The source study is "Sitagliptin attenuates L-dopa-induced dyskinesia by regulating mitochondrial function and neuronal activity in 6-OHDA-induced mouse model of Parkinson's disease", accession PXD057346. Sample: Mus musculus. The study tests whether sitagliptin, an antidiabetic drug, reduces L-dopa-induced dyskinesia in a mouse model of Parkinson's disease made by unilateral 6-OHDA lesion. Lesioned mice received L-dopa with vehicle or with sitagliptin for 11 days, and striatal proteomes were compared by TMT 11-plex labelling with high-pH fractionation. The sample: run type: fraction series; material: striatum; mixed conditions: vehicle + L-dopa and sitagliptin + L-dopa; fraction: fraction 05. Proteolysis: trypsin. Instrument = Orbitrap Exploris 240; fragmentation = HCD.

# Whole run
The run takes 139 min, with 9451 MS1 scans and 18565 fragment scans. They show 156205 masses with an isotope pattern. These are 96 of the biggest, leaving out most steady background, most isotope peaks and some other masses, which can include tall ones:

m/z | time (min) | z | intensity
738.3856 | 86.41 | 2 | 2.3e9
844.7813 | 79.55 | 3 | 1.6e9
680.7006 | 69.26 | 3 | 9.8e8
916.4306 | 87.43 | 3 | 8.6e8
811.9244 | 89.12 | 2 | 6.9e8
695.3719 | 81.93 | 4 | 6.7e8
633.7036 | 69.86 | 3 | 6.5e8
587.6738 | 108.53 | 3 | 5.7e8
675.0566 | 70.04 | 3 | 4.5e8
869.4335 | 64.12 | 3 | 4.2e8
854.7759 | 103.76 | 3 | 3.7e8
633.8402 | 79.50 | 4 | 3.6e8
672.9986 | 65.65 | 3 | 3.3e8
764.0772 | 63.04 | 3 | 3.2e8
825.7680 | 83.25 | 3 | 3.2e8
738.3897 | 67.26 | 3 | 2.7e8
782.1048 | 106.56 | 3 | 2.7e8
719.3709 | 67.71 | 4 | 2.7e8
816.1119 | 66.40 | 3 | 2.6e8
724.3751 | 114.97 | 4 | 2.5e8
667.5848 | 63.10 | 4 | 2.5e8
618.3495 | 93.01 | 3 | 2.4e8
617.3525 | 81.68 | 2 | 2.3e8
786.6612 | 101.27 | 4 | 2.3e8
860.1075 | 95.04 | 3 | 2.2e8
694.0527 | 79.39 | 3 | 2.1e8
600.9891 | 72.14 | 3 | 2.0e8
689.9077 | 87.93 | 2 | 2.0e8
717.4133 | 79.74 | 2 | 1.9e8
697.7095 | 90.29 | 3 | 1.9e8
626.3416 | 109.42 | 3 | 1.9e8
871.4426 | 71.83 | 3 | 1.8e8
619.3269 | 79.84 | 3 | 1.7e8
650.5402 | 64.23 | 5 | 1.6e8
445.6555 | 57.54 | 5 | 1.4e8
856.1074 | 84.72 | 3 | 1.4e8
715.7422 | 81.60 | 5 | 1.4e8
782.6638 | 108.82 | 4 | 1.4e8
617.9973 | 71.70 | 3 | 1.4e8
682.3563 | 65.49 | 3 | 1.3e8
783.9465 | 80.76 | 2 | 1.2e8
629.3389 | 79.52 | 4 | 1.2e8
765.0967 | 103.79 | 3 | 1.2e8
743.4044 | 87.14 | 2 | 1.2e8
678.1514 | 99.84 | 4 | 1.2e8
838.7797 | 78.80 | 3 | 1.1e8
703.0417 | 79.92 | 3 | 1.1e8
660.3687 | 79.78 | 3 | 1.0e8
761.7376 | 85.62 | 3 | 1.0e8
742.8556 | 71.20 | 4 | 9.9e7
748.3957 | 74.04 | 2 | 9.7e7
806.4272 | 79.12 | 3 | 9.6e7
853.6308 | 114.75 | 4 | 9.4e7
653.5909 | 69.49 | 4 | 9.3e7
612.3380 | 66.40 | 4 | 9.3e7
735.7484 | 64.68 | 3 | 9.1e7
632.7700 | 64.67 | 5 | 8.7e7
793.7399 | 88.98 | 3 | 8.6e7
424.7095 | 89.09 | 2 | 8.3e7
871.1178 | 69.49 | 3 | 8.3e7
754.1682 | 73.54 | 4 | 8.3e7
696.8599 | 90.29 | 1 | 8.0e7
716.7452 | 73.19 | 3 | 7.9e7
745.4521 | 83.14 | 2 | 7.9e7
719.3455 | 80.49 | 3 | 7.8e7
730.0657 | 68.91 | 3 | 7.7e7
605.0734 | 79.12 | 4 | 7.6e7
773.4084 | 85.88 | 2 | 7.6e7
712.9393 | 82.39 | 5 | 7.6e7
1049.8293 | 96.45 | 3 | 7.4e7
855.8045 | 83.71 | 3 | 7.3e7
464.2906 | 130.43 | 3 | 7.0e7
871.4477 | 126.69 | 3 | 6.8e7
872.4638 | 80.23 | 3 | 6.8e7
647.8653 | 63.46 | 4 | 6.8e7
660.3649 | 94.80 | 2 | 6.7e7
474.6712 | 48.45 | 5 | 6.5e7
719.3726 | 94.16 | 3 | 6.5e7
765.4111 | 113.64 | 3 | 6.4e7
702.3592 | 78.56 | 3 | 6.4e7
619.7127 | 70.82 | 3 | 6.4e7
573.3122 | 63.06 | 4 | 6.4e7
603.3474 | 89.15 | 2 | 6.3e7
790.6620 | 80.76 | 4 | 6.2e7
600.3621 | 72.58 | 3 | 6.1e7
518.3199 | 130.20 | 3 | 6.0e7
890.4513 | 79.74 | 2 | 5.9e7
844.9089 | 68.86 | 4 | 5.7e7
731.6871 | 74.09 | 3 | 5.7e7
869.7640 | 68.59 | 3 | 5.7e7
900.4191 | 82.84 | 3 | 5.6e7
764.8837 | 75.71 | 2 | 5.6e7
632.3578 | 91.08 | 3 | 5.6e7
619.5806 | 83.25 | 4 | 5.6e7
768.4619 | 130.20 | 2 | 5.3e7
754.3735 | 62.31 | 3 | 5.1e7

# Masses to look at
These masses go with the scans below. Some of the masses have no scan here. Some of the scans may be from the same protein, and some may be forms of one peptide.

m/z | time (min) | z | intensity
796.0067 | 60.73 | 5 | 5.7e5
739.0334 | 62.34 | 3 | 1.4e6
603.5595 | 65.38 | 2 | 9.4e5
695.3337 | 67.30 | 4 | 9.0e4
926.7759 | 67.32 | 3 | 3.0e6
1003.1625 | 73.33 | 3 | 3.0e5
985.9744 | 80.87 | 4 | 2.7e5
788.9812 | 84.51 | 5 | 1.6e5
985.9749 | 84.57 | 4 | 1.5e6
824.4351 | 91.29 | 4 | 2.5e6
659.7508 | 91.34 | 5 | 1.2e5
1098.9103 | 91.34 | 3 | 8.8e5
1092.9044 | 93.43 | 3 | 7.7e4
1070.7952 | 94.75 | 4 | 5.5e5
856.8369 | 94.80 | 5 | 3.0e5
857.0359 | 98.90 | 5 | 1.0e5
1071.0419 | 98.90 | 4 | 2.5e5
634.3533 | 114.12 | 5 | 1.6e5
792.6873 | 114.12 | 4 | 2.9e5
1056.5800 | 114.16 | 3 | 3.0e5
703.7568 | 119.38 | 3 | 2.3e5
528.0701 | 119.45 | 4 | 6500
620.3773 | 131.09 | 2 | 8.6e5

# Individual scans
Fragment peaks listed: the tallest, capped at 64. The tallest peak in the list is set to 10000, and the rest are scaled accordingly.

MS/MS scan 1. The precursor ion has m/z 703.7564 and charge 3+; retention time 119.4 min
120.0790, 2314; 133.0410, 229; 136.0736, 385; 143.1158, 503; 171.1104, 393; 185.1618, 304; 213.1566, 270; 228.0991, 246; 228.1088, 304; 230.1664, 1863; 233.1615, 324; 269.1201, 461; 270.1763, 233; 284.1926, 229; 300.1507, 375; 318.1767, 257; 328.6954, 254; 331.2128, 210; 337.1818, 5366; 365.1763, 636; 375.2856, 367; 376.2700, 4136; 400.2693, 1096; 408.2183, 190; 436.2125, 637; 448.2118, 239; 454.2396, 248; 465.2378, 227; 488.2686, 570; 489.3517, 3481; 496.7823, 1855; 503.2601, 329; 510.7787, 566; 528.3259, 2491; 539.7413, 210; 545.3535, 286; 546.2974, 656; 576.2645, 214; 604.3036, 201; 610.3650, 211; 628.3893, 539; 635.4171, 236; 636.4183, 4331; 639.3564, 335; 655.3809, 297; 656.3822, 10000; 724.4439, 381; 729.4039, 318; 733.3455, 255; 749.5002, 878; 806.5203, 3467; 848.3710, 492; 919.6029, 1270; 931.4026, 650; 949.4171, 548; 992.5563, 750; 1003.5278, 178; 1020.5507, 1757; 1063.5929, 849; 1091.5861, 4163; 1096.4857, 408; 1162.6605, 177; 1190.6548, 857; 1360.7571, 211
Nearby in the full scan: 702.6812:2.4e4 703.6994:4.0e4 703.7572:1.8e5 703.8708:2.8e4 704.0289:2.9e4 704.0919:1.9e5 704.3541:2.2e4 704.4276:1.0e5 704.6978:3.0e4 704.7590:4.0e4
Possible identities:
1. (tmt)-AVQQPD(-h2o)GLAVLGIFLK(tmt) 85%
2. none of these 15%
From: Carbonic anhydrase 2 (Ca2, P00920)
Annotation: 120.0790: F immonium, 143.1158: int(GL-CO), 171.1104: int(GL), 185.1618: int(VL-CO), 213.1566: int(VL), 230.1664: cleaved tag, 270.1763: int(VLG), 284.1926: int(LAV), 318.1767: int(GIF), 365.1763: int(PD(-h2o)GL), 376.2700: y1, 400.2693: b2, 436.2125: int(PD(-h2o)GLA), 489.3517: y2, 528.3259: b3, 545.3535: y8(2+), 628.3893: a4, 636.4183: y3, 639.3564: b4-NH3, 656.3822: b4, 749.5002: y4, 806.5203: y5, 919.6029: y6, 992.5563: a8, 1003.5278: b8-NH3, 1020.5507: b8, 1063.5929: a9, 1091.5861: b9, 1162.6605: a10, 1190.6548: b10, 1360.7571: b12

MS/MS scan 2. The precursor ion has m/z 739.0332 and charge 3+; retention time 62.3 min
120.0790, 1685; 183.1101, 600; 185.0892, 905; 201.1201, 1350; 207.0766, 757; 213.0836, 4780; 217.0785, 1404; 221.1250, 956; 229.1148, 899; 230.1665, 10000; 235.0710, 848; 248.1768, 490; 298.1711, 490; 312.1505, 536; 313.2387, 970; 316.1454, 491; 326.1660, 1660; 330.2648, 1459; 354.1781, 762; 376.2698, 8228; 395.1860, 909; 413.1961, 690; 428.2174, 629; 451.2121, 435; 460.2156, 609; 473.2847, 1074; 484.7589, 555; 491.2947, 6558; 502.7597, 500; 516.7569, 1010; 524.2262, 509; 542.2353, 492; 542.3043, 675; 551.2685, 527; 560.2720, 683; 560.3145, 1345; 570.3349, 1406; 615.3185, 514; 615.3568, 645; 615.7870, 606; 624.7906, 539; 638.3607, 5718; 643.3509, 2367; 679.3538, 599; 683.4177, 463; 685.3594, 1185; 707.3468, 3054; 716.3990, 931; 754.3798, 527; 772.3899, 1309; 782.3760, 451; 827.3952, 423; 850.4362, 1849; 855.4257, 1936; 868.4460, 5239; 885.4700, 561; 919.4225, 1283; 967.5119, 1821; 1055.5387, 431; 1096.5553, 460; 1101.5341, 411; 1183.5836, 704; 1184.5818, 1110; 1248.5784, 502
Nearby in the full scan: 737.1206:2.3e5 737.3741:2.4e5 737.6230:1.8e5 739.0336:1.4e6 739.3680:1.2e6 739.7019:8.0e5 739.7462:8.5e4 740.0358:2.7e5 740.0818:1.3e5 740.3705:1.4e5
Possible identities:
1. M(ox)SDK(tmt)PDLSEVETFDK(tmt) 99%
From: Thymosin beta 15b like (Tmsb15l, Q8C0W0)
Annotation: 120.0790: F immonium, 183.1101: int(LS-H2O), 185.0892: int(PD-CO), 201.1201: int(LS), 207.0766: a2, 213.0836: int(PD), 217.0785: int(SE), 229.1148: int(DL), 230.1665: cleaved tag, 235.0710: b2, 316.1454: int(DLS), 326.1660: int(PDL), 354.1781: b4(2+), 376.2698: y1, 413.1961: int(PDLS), 451.2121: b6-H2O(2+), 460.2156: b6(2+), 473.2847: y2-H2O, 491.2947: y2, 516.7569: b7(2+), 542.2353: int(PDLSE), 542.3043: int(SDK(tmt)-H2O), 551.2685: b8-H2O(2+), 560.2720: b8(2+), 560.3145: int(SDK(tmt)), 570.3349: int(DK(tmt)P), 615.7870: b9-H2O(2+), 624.7906: b9(2+), 638.3607: y3, 643.3509: b4-CH4SO, 679.3538: a4, 683.4177: int(K(tmt)PDL), 685.3594: int(DK(tmt)PD), 707.3468: b4, 850.4362: y5-H2O, 855.4257: b6-CH4SO, 868.4460: y5, 919.4225: b6, 967.5119: y6, 1055.5387: b8-CH4SO, 1096.5553: y7, 1101.5341: b8-H2O, 1183.5836: y8, 1184.5818: b9-CH4SO, 1248.5784: b9

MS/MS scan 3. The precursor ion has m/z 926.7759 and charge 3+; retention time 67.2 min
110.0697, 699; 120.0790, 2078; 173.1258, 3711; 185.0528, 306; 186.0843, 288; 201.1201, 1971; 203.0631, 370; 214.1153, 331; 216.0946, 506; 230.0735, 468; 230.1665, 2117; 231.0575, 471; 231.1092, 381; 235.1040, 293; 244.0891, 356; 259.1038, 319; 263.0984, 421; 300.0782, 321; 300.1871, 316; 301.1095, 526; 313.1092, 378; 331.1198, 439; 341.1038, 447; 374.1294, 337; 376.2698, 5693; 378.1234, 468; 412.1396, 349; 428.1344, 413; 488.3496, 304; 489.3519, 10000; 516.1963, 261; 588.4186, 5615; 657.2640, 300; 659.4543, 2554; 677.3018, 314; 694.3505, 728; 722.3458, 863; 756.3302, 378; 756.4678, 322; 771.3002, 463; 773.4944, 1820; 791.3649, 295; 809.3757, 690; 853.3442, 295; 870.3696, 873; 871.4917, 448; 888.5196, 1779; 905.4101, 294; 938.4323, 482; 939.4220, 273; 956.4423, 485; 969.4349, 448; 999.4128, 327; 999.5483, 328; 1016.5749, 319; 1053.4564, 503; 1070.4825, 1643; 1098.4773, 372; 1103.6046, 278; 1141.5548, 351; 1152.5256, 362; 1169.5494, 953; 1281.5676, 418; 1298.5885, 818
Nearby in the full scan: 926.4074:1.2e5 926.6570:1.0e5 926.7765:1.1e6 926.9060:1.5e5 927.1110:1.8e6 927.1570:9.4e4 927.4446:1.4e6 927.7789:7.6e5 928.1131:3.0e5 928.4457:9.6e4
Possible identities:
1. SIVNNGHSFNVEFDDSQDNAVLK(tmt) 99%
From: Carbonic anhydrase 2 (Ca2, P00920)
Annotation: 110.0697: H immonium, 120.0790: F immonium, 173.1258: a2, 185.0528: int(DS-H2O), 186.0843: int(NA), 201.1201: b2, 203.0631: int(DS), 214.1153: int(VN), 216.0946: int(SQ), 230.0735: int(DN), 230.1665: cleaved tag, 231.0575: int(DD), 235.1040: int(SF), 244.0891: int(QD), 263.0984: int(FD), 300.1871: b3, 301.1095: int(DNA), 313.1092: int(DSQ-H2O), 331.1198: int(DSQ), 376.2698: y1, 378.1234: int(FDD), 489.3519: y2, 588.4186: y3, 659.4543: y4, 694.3505: a7, 722.3458: b7, 756.4678: y5-NH3, 773.4944: y5, 791.3649: b8-H2O, 809.3757: b8, 871.4917: y6-NH3, 888.5196: y6, 938.4323: b9-H2O, 939.4220: b9-NH3, 956.4423: b9, 999.5483: y7-NH3, 1016.5749: y7, 1053.4564: b10-NH3, 1070.4825: b10, 1103.6046: y8, 1141.5548: a11, 1152.5256: b11-NH3, 1169.5494: b11, 1281.5676: b12-NH3, 1298.5885: b12

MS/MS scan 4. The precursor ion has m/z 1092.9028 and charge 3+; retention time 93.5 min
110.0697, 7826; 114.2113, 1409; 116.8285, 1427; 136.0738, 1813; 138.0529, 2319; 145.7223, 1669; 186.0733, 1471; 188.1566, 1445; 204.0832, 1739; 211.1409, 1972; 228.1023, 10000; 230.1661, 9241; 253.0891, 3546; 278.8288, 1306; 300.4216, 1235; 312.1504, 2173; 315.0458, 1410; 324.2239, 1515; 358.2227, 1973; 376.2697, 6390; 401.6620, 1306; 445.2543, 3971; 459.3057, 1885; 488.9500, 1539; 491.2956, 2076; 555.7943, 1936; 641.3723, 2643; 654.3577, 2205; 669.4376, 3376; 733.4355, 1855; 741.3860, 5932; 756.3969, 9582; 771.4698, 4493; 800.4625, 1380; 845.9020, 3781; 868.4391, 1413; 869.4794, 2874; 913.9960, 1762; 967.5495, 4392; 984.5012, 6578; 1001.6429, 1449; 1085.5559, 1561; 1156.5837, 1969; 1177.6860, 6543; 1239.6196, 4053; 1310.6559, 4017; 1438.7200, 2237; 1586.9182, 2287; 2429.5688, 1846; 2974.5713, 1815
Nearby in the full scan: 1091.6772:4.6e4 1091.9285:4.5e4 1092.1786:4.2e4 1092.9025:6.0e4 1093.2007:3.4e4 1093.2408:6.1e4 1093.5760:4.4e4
Possible identities:
1. (tmt)-QSPVDIDTAT(-h2o)AQHDPALQPLLISYDK(tmt) 85%
2. none of these 15%
From: Carbonic anhydrase 2 (Ca2, P00920)
Annotation: 110.0697: H immonium, 136.0738: Y immonium, 211.1409: int(PL), 230.1661: cleaved tag, 253.0891: int(HD), 312.1504: int(PVD), 324.2239: int(PLL), 358.2227: b1, 376.2697: y1, 445.2543: b2, 491.2956: y2, 641.3723: b4, 654.3577: y3, 741.3860: y4, 756.3969: b5, 845.9020: b14(2+), 869.4794: b6, 967.5495: y6, 984.5012: b7, 1085.5559: b8, 1156.5837: b9, 1177.6860: y8, 1239.6196: b10, 1310.6559: b11, 1438.7200: b12, 1586.9182: y12

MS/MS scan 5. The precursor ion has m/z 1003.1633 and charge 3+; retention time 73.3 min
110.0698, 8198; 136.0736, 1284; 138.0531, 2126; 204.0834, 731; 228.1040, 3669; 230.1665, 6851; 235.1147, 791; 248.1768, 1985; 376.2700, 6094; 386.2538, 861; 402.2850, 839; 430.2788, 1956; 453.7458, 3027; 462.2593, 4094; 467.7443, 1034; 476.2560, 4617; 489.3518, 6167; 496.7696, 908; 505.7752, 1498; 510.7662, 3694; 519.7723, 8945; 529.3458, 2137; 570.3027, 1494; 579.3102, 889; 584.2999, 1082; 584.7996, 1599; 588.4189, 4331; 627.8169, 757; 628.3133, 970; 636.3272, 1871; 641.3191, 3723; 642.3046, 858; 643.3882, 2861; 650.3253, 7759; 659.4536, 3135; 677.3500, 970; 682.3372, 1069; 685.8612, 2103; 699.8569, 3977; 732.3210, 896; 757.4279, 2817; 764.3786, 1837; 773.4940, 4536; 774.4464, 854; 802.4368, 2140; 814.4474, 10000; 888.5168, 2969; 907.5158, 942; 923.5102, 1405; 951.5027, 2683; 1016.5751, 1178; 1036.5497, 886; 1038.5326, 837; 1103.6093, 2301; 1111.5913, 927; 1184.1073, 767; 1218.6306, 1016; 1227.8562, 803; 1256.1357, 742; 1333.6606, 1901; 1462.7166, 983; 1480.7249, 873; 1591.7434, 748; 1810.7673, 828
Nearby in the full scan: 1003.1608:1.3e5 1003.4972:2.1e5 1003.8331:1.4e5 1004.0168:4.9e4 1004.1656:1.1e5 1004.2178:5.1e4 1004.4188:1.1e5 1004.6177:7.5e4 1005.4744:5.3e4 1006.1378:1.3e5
Compared with scan 3, the neutral mass is about 229.16 Da heavier. The peaks in common include scan 3's y1, y2, y3, y4, y5, y6, y7 and y8. Shifted by that mass: scan 3's b2 to 430.2788, b3 to 529.3458, b7 to 951.5027, b8 to 1038.5326.
Possible identities:
1. (tmt)-SIVNNGHSFNVEFDDSQDNAVLK(tmt) 99%
From: Carbonic anhydrase 2 (Ca2, P00920)
Annotation: 110.0698: H immonium, 230.1665: cleaved tag, 376.2700: y1, 402.2850: a2, 430.2788: b2, 467.7443: b7-NH3(2+), 476.2560: b7(2+), 489.3518: y2, 510.7662: b8-H2O(2+), 519.7723: b8(2+), 529.3458: b3, 584.2999: b9-H2O(2+), 588.4189: y3, 641.3191: b10-H2O(2+), 643.3882: b4, 650.3253: b10(2+), 659.4536: y4, 699.8569: b11(2+), 757.4279: b5, 764.3786: b12(2+), 773.4940: y5, 814.4474: b6, 888.5168: y6, 923.5102: a7, 951.5027: b7, 1016.5751: y7, 1038.5326: b8, 1103.6093: y8, 1218.6306: y9, 1333.6606: y10, 1462.7166: y11-H2O, 1480.7249: y11, 1591.7434: y12-H2O

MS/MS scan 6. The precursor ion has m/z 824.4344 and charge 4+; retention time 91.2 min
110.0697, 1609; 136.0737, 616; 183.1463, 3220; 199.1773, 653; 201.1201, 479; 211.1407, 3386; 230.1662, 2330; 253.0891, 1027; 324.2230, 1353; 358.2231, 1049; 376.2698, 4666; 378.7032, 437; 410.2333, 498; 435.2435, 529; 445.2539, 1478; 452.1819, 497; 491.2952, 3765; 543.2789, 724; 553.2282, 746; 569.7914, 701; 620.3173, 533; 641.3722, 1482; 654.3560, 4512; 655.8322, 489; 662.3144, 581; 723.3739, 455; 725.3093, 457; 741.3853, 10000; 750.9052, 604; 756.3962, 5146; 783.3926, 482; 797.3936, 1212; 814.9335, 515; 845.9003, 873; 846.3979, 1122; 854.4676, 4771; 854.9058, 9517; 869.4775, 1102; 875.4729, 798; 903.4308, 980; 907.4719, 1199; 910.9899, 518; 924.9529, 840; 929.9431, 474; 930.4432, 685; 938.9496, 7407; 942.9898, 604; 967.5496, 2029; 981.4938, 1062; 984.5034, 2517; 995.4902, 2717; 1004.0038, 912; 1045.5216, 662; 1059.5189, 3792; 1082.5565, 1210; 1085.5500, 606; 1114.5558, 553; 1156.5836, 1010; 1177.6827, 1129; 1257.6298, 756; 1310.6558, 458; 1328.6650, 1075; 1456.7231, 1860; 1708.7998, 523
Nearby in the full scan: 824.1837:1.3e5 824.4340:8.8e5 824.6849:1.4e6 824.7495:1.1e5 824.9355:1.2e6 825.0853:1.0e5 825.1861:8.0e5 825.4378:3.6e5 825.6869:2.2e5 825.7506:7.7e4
Relative to scan 4, the neutral mass is about 18.02 Da heavier. Recurring here: that scan's b8, b9, y1, y2, y3, y4, y6 and y8. Shifted by that mass, divided by the ion's charge: that scan's b10 to 1257.6298, b11 to 1328.6650, b12 to 1456.7231, b14(2+) to 854.9058.
Possible identities:
1. (tmt)-QSPVDIDTATAQHDPALQPLLISYDK(tmt) 99%
From: Carbonic anhydrase 2 (Ca2, P00920)
Annotation: 110.0697: H immonium, 136.0737: Y immonium, 183.1463: int(PL-CO), 201.1201: int(IS), 211.1407: int(PL), 230.1662: cleaved tag, 253.0891: int(HD), 324.2230: int(PLL), 358.2231: b1, 376.2698: y1, 410.2333: int(PALQ), 445.2539: b2, 452.1819: int(AQHD), 491.2952: y2, 641.3722: b4, 654.3560: y3, 723.3739: y4-H2O, 741.3853: y4, 756.3962: b5, 797.3936: b13(2+), 845.9003: b14-H2O(2+), 846.3979: b14-NH3(2+), 854.4676: y5, 854.9058: b14(2+), 869.4775: b6, 903.4308: b15(2+), 910.9899: y14-H2O(2+), 929.9431: b16-H2O(2+), 930.4432: b16-NH3(2+), 938.9496: b16(2+), 967.5496: y6, 984.5034: b7, 995.4902: b17(2+), 1059.5189: b18(2+), 1085.5500: b8, 1156.5836: b9, 1177.6827: y8, 1257.6298: b10, 1310.6558: b11-H2O, 1328.6650: b11, 1456.7231: b12, 1708.7998: b14

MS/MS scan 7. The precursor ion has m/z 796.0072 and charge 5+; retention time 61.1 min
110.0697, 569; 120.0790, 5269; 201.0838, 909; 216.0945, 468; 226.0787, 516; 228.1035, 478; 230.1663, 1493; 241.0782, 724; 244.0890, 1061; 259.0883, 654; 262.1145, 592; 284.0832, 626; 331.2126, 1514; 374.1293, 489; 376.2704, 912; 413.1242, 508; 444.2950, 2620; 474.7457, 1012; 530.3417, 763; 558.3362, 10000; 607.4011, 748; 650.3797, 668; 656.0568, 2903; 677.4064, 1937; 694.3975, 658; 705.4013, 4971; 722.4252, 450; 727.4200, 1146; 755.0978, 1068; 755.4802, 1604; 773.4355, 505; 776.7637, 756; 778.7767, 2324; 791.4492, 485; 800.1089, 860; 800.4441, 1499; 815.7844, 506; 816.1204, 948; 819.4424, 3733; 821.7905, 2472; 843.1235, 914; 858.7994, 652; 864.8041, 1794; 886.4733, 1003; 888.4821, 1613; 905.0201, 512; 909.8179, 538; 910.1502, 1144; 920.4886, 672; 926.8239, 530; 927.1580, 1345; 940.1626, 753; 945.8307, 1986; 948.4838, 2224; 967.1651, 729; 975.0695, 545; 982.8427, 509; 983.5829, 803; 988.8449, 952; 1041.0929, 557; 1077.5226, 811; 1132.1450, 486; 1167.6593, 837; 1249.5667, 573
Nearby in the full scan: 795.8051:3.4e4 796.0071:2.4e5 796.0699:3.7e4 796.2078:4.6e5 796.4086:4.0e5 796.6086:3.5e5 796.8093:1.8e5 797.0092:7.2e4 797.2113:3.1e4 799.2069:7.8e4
Possible identities:
1. (tmt)-TLNFNEEGDAEEAM(ox)VDNWRPAQPLK(tmt)NRK(tmt) 99%
From: Carbonic anhydrase 2 (Ca2, P00920)
Annotation: 120.0790: F immonium, 201.0838: int(AE), 216.0945: int(NE-CO), 226.0787: int(NE-H2O), 230.1663: cleaved tag, 241.0782: int(EE-H2O), 244.0890: int(NE), 259.0883: int(EE), 262.1145: int(NF), 331.2126: b1, 376.2704: y1, 444.2950: b2, 530.3417: a3, 558.3362: b3, 607.4011: y6(2+), 656.0568: y12(3+), 677.4064: a4, 694.3975: y13(3+), 705.4013: b4, 727.4200: y14(3+), 755.4802: y9(2+), 791.4492: a5, 800.1089: y16(3+), 800.4441: y16(3+) 13C, 819.4424: b5, 843.1235: y17(3+), 909.8179: y19(3+), 910.1502: y19(3+) 13C, 920.4886: a6, 948.4838: b6, 967.1651: y21(3+), 975.0695: y12-NH3(2+), 983.5829: y12(2+), 1041.0929: y13(2+), 1077.5226: b7, 1249.5667: b9

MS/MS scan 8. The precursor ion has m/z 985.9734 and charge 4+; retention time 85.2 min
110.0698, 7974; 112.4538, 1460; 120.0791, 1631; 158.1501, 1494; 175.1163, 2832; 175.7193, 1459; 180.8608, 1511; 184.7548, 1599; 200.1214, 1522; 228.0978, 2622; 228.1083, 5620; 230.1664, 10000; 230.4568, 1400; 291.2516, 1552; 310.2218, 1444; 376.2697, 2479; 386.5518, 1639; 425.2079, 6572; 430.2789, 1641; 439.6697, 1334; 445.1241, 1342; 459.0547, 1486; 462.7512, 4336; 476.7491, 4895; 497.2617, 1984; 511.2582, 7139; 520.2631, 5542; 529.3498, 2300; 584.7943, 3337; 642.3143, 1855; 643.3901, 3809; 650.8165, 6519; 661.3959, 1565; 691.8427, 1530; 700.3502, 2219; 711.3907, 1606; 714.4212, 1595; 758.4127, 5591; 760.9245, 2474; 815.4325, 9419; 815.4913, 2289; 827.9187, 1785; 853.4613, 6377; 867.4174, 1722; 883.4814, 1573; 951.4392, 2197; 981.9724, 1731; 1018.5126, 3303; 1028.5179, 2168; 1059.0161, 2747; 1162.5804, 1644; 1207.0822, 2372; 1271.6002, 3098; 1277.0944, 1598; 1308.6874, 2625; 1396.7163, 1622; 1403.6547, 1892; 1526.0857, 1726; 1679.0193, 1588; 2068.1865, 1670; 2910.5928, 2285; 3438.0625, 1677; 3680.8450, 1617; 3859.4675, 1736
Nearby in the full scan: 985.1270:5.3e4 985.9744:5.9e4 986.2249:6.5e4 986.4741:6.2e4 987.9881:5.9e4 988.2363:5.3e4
Against scan 5, this peptide measures about 933.40 Da heavier. Shared peaks include that scan's b2, b3 and b4.
Possible identities:
1. (tmt)-SIVNN(deam)GHSFNVEFDDSQDNAVLK(tmt)GGPLSDSYR 99%
From: Carbonic anhydrase 2 (Ca2, P00920)
Annotation: 110.0698: H immonium, 120.0791: F immonium, 175.1163: y1, 230.1664: cleaved tag, 425.2079: y3, 430.2789: b2, 476.7491: b7(2+), 511.2582: b8-H2O(2+), 520.2631: b8(2+), 529.3498: b3, 584.7943: b9-H2O(2+), 643.3901: b4, 650.8165: b10(2+), 691.8427: b11-NH3(2+), 700.3502: b11(2+), 711.3907: y11(2+), 758.4127: b5, 760.9245: y12(2+), 815.4325: b6, 853.4613: y14(2+), 951.4392: y9, 1018.5126: y17(2+), 1207.0822: y20(2+), 1271.6002: y21(2+), 1308.6874: y10

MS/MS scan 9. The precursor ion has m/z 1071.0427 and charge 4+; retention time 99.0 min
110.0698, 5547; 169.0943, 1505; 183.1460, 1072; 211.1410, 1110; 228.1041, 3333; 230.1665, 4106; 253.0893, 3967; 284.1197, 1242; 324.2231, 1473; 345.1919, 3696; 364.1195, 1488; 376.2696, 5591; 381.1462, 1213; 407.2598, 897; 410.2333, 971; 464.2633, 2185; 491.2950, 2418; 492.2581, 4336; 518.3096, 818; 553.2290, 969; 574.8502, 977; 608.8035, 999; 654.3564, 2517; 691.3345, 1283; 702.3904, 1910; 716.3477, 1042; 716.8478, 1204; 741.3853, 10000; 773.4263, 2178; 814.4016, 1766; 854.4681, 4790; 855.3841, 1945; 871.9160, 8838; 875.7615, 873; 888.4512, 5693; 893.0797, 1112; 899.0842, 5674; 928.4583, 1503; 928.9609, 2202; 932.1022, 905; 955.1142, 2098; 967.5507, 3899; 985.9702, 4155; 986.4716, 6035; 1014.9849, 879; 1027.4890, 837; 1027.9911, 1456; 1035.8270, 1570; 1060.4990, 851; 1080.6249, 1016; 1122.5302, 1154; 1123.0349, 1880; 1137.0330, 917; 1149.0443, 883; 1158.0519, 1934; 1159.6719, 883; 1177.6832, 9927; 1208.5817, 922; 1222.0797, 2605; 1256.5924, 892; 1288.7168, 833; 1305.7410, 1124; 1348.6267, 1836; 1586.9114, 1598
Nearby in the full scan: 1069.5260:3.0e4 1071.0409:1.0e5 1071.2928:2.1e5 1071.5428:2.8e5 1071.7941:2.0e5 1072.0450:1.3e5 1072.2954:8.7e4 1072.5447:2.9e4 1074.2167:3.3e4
Relative to scan 6, the neutral mass is about 986.43 Da heavier. The peaks in common include scan 6's y1, y2, y3, y4, y5, y6 and y8.
Possible identities:
1. (tmt)-DFPIAN(deam)GDRQSPVDIDTATAQHDPALQPLLISYDK(tmt) 99%
From: Carbonic anhydrase 2 (Ca2, P00920)
Annotation: 110.0698: H immonium, 169.0943: int(PA), 183.1460: int(PI-CO), 211.1410: int(PI), 230.1665: cleaved tag, 253.0893: int(HD), 284.1197: int(DPA), 324.2231: int(PLL), 345.1919: b1, 376.2696: y1, 381.1462: int(QHD), 410.2333: int(PALQ), 464.2633: a2, 491.2950: y2, 492.2581: b2, 608.8035: b9(2+), 654.3564: y3, 702.3904: b4, 716.3477: b11(2+), 716.8478: b11(2+) 13C, 741.3853: y4, 773.4263: b5, 814.4016: b13(2+), 854.4681: y5, 871.9160: b14(2+), 888.4512: b6, 899.0842: b23(3+), 928.4583: b15(2+), 928.9609: b15(2+) 13C, 955.1142: b25(3+), 967.5507: y6, 985.9702: b16(2+), 986.4716: b16(2+) 13C, 1027.4890: b17-H2O(2+), 1027.9911: b17-H2O(2+) 13C, 1060.4990: b8, 1080.6249: y7, 1122.5302: b19(2+), 1123.0349: b19(2+) 13C, 1149.0443: b20-H2O(2+), 1158.0519: b20(2+), 1159.6719: y8-H2O, 1177.6832: y8, 1222.0797: b21(2+), 1288.7168: y9-NH3, 1305.7410: y9, 1586.9114: y12

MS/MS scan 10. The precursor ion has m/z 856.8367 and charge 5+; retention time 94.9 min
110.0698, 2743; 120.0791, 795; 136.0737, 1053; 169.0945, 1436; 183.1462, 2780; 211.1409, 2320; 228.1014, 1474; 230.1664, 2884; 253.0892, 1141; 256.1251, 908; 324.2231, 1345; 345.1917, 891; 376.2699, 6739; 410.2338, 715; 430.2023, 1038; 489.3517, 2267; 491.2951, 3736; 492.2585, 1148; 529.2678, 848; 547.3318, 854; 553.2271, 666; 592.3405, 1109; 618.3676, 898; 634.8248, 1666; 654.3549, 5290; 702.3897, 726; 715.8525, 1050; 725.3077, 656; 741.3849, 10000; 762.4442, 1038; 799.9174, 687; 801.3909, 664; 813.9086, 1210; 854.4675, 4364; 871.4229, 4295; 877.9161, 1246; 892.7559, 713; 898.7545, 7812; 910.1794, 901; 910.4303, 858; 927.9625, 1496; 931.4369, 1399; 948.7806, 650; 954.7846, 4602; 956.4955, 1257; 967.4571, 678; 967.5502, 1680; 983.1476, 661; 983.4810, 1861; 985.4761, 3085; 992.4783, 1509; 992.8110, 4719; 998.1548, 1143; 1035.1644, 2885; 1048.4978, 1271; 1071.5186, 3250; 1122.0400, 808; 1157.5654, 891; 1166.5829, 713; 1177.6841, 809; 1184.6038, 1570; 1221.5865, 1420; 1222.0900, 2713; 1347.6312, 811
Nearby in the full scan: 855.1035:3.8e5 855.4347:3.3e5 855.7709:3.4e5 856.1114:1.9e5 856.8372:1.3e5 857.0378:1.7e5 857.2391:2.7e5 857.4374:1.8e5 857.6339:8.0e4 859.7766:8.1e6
Relative to scan 9, the neutral mass is about 0.99 Da lighter. Recurring here: that scan's b4, y1, y2, y3, y4, y5, y6 and y8. Shifted by that mass, divided by the ion's charge: that scan's b11(2+) to 715.8525, b13(2+) to 813.9086, b14(2+) to 871.4229, b15(2+) to 927.9625, b16(2+) to 985.4761.
Possible identities:
1. (tmt)-DFPIANGDRQSPVDIDTATAQHDPALQPLLISYDK(tmt) 99%
From: Carbonic anhydrase 2 (Ca2, P00920)
Annotation: 110.0698: H immonium, 120.0791: F immonium, 136.0737: Y immonium, 169.0945: int(PA), 183.1462: int(PI-CO), 211.1409: int(PI), 230.1664: cleaved tag, 253.0892: int(HD), 324.2231: int(PLL), 345.1917: b1, 376.2699: y1, 410.2338: int(PALQ), 491.2951: y2, 492.2585: b2, 654.3549: y3, 702.3897: b4, 715.8525: b11(2+), 741.3849: y4, 813.9086: b13(2+), 854.4675: y5, 871.4229: b14(2+), 898.7545: b23(3+), 927.9625: b15(2+), 954.7846: b25(3+), 967.5502: y6, 985.4761: b16(2+), 992.4783: b26(3+), 992.8110: b26(3+) 13C, 1035.1644: b27(3+), 1071.5186: b18(2+), 1122.0400: b19(2+), 1157.5654: b20(2+), 1177.6841: y8, 1221.5865: b21(2+), 1222.0900: b21(2+) 13C, 1347.6312: b23(2+)

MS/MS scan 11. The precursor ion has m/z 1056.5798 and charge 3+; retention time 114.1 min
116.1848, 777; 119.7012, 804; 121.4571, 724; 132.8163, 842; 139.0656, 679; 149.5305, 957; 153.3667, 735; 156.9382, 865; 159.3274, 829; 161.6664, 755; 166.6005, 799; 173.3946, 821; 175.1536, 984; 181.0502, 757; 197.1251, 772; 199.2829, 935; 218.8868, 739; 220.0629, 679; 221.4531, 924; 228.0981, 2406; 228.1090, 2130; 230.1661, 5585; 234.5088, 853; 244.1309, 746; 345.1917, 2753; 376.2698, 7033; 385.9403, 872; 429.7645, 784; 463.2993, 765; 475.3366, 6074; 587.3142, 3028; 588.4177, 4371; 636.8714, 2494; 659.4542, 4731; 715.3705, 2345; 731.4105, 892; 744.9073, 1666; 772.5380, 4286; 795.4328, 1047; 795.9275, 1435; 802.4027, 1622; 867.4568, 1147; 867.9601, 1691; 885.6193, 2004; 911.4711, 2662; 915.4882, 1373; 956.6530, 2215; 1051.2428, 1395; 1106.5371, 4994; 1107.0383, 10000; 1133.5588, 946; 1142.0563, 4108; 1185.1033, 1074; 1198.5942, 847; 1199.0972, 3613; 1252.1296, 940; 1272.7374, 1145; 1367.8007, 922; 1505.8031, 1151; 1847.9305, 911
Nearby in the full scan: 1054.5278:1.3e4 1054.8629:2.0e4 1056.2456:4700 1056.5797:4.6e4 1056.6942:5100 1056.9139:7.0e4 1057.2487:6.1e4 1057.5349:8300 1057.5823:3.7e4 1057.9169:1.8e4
Possible identities:
1. (tmt)-DIEQSIK(tmt)SETSGSFEDALLAIVK(tmt) 99%
From: Annexin A4 (Anxa4, P97429)
Annotation: 230.1661: cleaved tag, 345.1917: b1, 376.2698: y1, 475.3366: y2, 587.3142: b3, 588.4177: y3, 636.8714: b7(2+), 659.4542: y4, 715.3705: b4, 744.9073: b9(2+), 772.5380: y5, 795.4328: b10(2+), 795.9275: b10(2+) 13C, 802.4027: b5, 867.4568: b12(2+), 867.9601: b12(2+) 13C, 885.6193: y6, 915.4882: b6, 956.6530: y7, 1106.5371: b16(2+), 1107.0383: b16(2+) 13C, 1142.0563: b17(2+), 1198.5942: b18(2+), 1272.7374: b7

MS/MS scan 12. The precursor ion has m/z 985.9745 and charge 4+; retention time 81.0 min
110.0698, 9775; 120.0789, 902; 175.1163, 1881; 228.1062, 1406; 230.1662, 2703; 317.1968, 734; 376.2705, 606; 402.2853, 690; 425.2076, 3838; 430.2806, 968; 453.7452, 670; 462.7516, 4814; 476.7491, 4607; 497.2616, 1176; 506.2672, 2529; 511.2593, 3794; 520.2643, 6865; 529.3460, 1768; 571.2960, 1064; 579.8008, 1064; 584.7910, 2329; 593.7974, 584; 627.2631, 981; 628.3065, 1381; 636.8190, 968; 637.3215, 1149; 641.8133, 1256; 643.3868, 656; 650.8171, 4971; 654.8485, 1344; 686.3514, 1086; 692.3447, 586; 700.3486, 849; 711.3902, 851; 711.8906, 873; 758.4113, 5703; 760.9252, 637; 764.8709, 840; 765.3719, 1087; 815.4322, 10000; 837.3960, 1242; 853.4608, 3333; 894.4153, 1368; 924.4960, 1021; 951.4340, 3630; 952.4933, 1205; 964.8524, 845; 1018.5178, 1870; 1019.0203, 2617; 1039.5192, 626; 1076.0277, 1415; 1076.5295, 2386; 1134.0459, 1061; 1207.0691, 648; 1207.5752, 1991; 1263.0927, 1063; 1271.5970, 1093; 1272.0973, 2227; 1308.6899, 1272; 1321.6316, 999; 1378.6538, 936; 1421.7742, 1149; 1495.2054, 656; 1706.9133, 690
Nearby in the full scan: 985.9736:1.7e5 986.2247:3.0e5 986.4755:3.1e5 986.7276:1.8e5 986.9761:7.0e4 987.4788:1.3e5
The same precursor as scan 8, but 4 min earlier. The peaks in common include scan 8's y9, y10, y11(2+), y12(2+), y14(2+), y17(2+), y20(2+) and y21(2+).
Possible identities:
1. (tmt)-SIVNN(deam)GHSFNVEFDDSQDNAVLK(tmt)GGPLSDSYR 99%
From: Carbonic anhydrase 2 (Ca2, P00920)
Annotation: 110.0698: H immonium, 120.0789: F immonium, 175.1163: y1, 230.1662: cleaved tag, 317.1968: b1, 402.2853: a2, 425.2076: y3, 430.2806: b2, 476.7491: b7(2+), 511.2593: b8-H2O(2+), 520.2643: b8(2+), 529.3460: b3, 584.7910: b9-H2O(2+), 593.7974: b9(2+), 627.2631: y5, 641.8133: b10-H2O(2+), 643.3868: b4, 650.8171: b10(2+), 654.8485: y10(2+), 700.3486: b11(2+), 711.3902: y11(2+), 711.8906: y11(2+) 13C, 758.4113: b5, 760.9252: y12(2+), 764.8709: b12(2+), 765.3719: b12(2+) 13C, 815.4322: b6, 837.3960: y7, 853.4608: y14(2+), 894.4153: y8, 924.4960: a7, 951.4340: y9, 952.4933: b7, 1018.5178: y17(2+), 1019.0203: y17(2+) 13C, 1039.5192: b8, 1076.0277: y18(2+), 1076.5295: y18(2+) 13C, 1207.0691: y20(2+), 1263.0927: y21-NH3(2+), 1271.5970: y21(2+), 1272.0973: y21(2+) 13C, 1308.6899: y10, 1421.7742: y11, 1495.2054: y25(2+)

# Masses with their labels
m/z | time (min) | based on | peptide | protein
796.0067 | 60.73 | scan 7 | (tmt)-TLNFNEEGDAEEAM(ox)VDNWRPAQPLK(tmt)NRK(tmt) | Ca2
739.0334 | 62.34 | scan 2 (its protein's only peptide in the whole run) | M(ox)SDK(tmt)PDLSEVETFDK(tmt) | Tmsb15l (rests on one peptide)
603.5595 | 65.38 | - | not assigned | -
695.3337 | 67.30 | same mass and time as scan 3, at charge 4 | SIVNNGHSFNVEFDDSQDNAVLK(tmt) | Ca2
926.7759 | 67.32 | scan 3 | SIVNNGHSFNVEFDDSQDNAVLK(tmt) | Ca2
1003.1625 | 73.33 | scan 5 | (tmt)-SIVNNGHSFNVEFDDSQDNAVLK(tmt) | Ca2
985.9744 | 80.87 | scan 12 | (tmt)-SIVNN(deam)GHSFNVEFDDSQDNAVLK(tmt)GGPLSDSYR | Ca2
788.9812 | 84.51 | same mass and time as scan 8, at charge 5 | (tmt)-SIVNN(deam)GHSFNVEFDDSQDNAVLK(tmt)GGPLSDSYR | Ca2
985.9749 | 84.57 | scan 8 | (tmt)-SIVNN(deam)GHSFNVEFDDSQDNAVLK(tmt)GGPLSDSYR | Ca2
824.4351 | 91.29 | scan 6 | (tmt)-QSPVDIDTATAQHDPALQPLLISYDK(tmt) | Ca2
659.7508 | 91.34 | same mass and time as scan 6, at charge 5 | (tmt)-QSPVDIDTATAQHDPALQPLLISYDK(tmt) | Ca2
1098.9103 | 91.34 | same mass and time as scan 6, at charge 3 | (tmt)-QSPVDIDTATAQHDPALQPLLISYDK(tmt) | Ca2
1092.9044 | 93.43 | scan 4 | (tmt)-QSPVDIDTAT(-h2o)AQHDPALQPLLISYDK(tmt) | Ca2
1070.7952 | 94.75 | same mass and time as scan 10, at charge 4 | (tmt)-DFPIANGDRQSPVDIDTATAQHDPALQPLLISYDK(tmt) | Ca2
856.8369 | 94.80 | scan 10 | (tmt)-DFPIANGDRQSPVDIDTATAQHDPALQPLLISYDK(tmt) | Ca2
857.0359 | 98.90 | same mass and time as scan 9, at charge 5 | (tmt)-DFPIAN(deam)GDRQSPVDIDTATAQHDPALQPLLISYDK(tmt) | Ca2
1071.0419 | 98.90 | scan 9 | (tmt)-DFPIAN(deam)GDRQSPVDIDTATAQHDPALQPLLISYDK(tmt) | Ca2
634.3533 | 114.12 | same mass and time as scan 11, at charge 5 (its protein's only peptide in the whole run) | (tmt)-DIEQSIK(tmt)SETSGSFEDALLAIVK(tmt) | Anxa4 (rests on one peptide)
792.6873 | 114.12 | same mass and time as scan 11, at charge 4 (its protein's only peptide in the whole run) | (tmt)-DIEQSIK(tmt)SETSGSFEDALLAIVK(tmt) | Anxa4 (rests on one peptide)
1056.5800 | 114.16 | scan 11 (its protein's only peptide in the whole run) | (tmt)-DIEQSIK(tmt)SETSGSFEDALLAIVK(tmt) | Anxa4 (rests on one peptide)
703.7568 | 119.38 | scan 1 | (tmt)-AVQQPD(-h2o)GLAVLGIFLK(tmt) | Ca2
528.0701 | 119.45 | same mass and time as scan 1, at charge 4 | (tmt)-AVQQPD(-h2o)GLAVLGIFLK(tmt) | Ca2
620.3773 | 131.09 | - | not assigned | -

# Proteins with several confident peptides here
- Scans 1, 3, 4, 5, 6, 7, 8, 9, 10 and 12: 6 peptides of Carbonic anhydrase 2 (Ca2, P00920). These scans cover residues 19-53, 58-89, 133-148 and 227-254 of its 260 residues.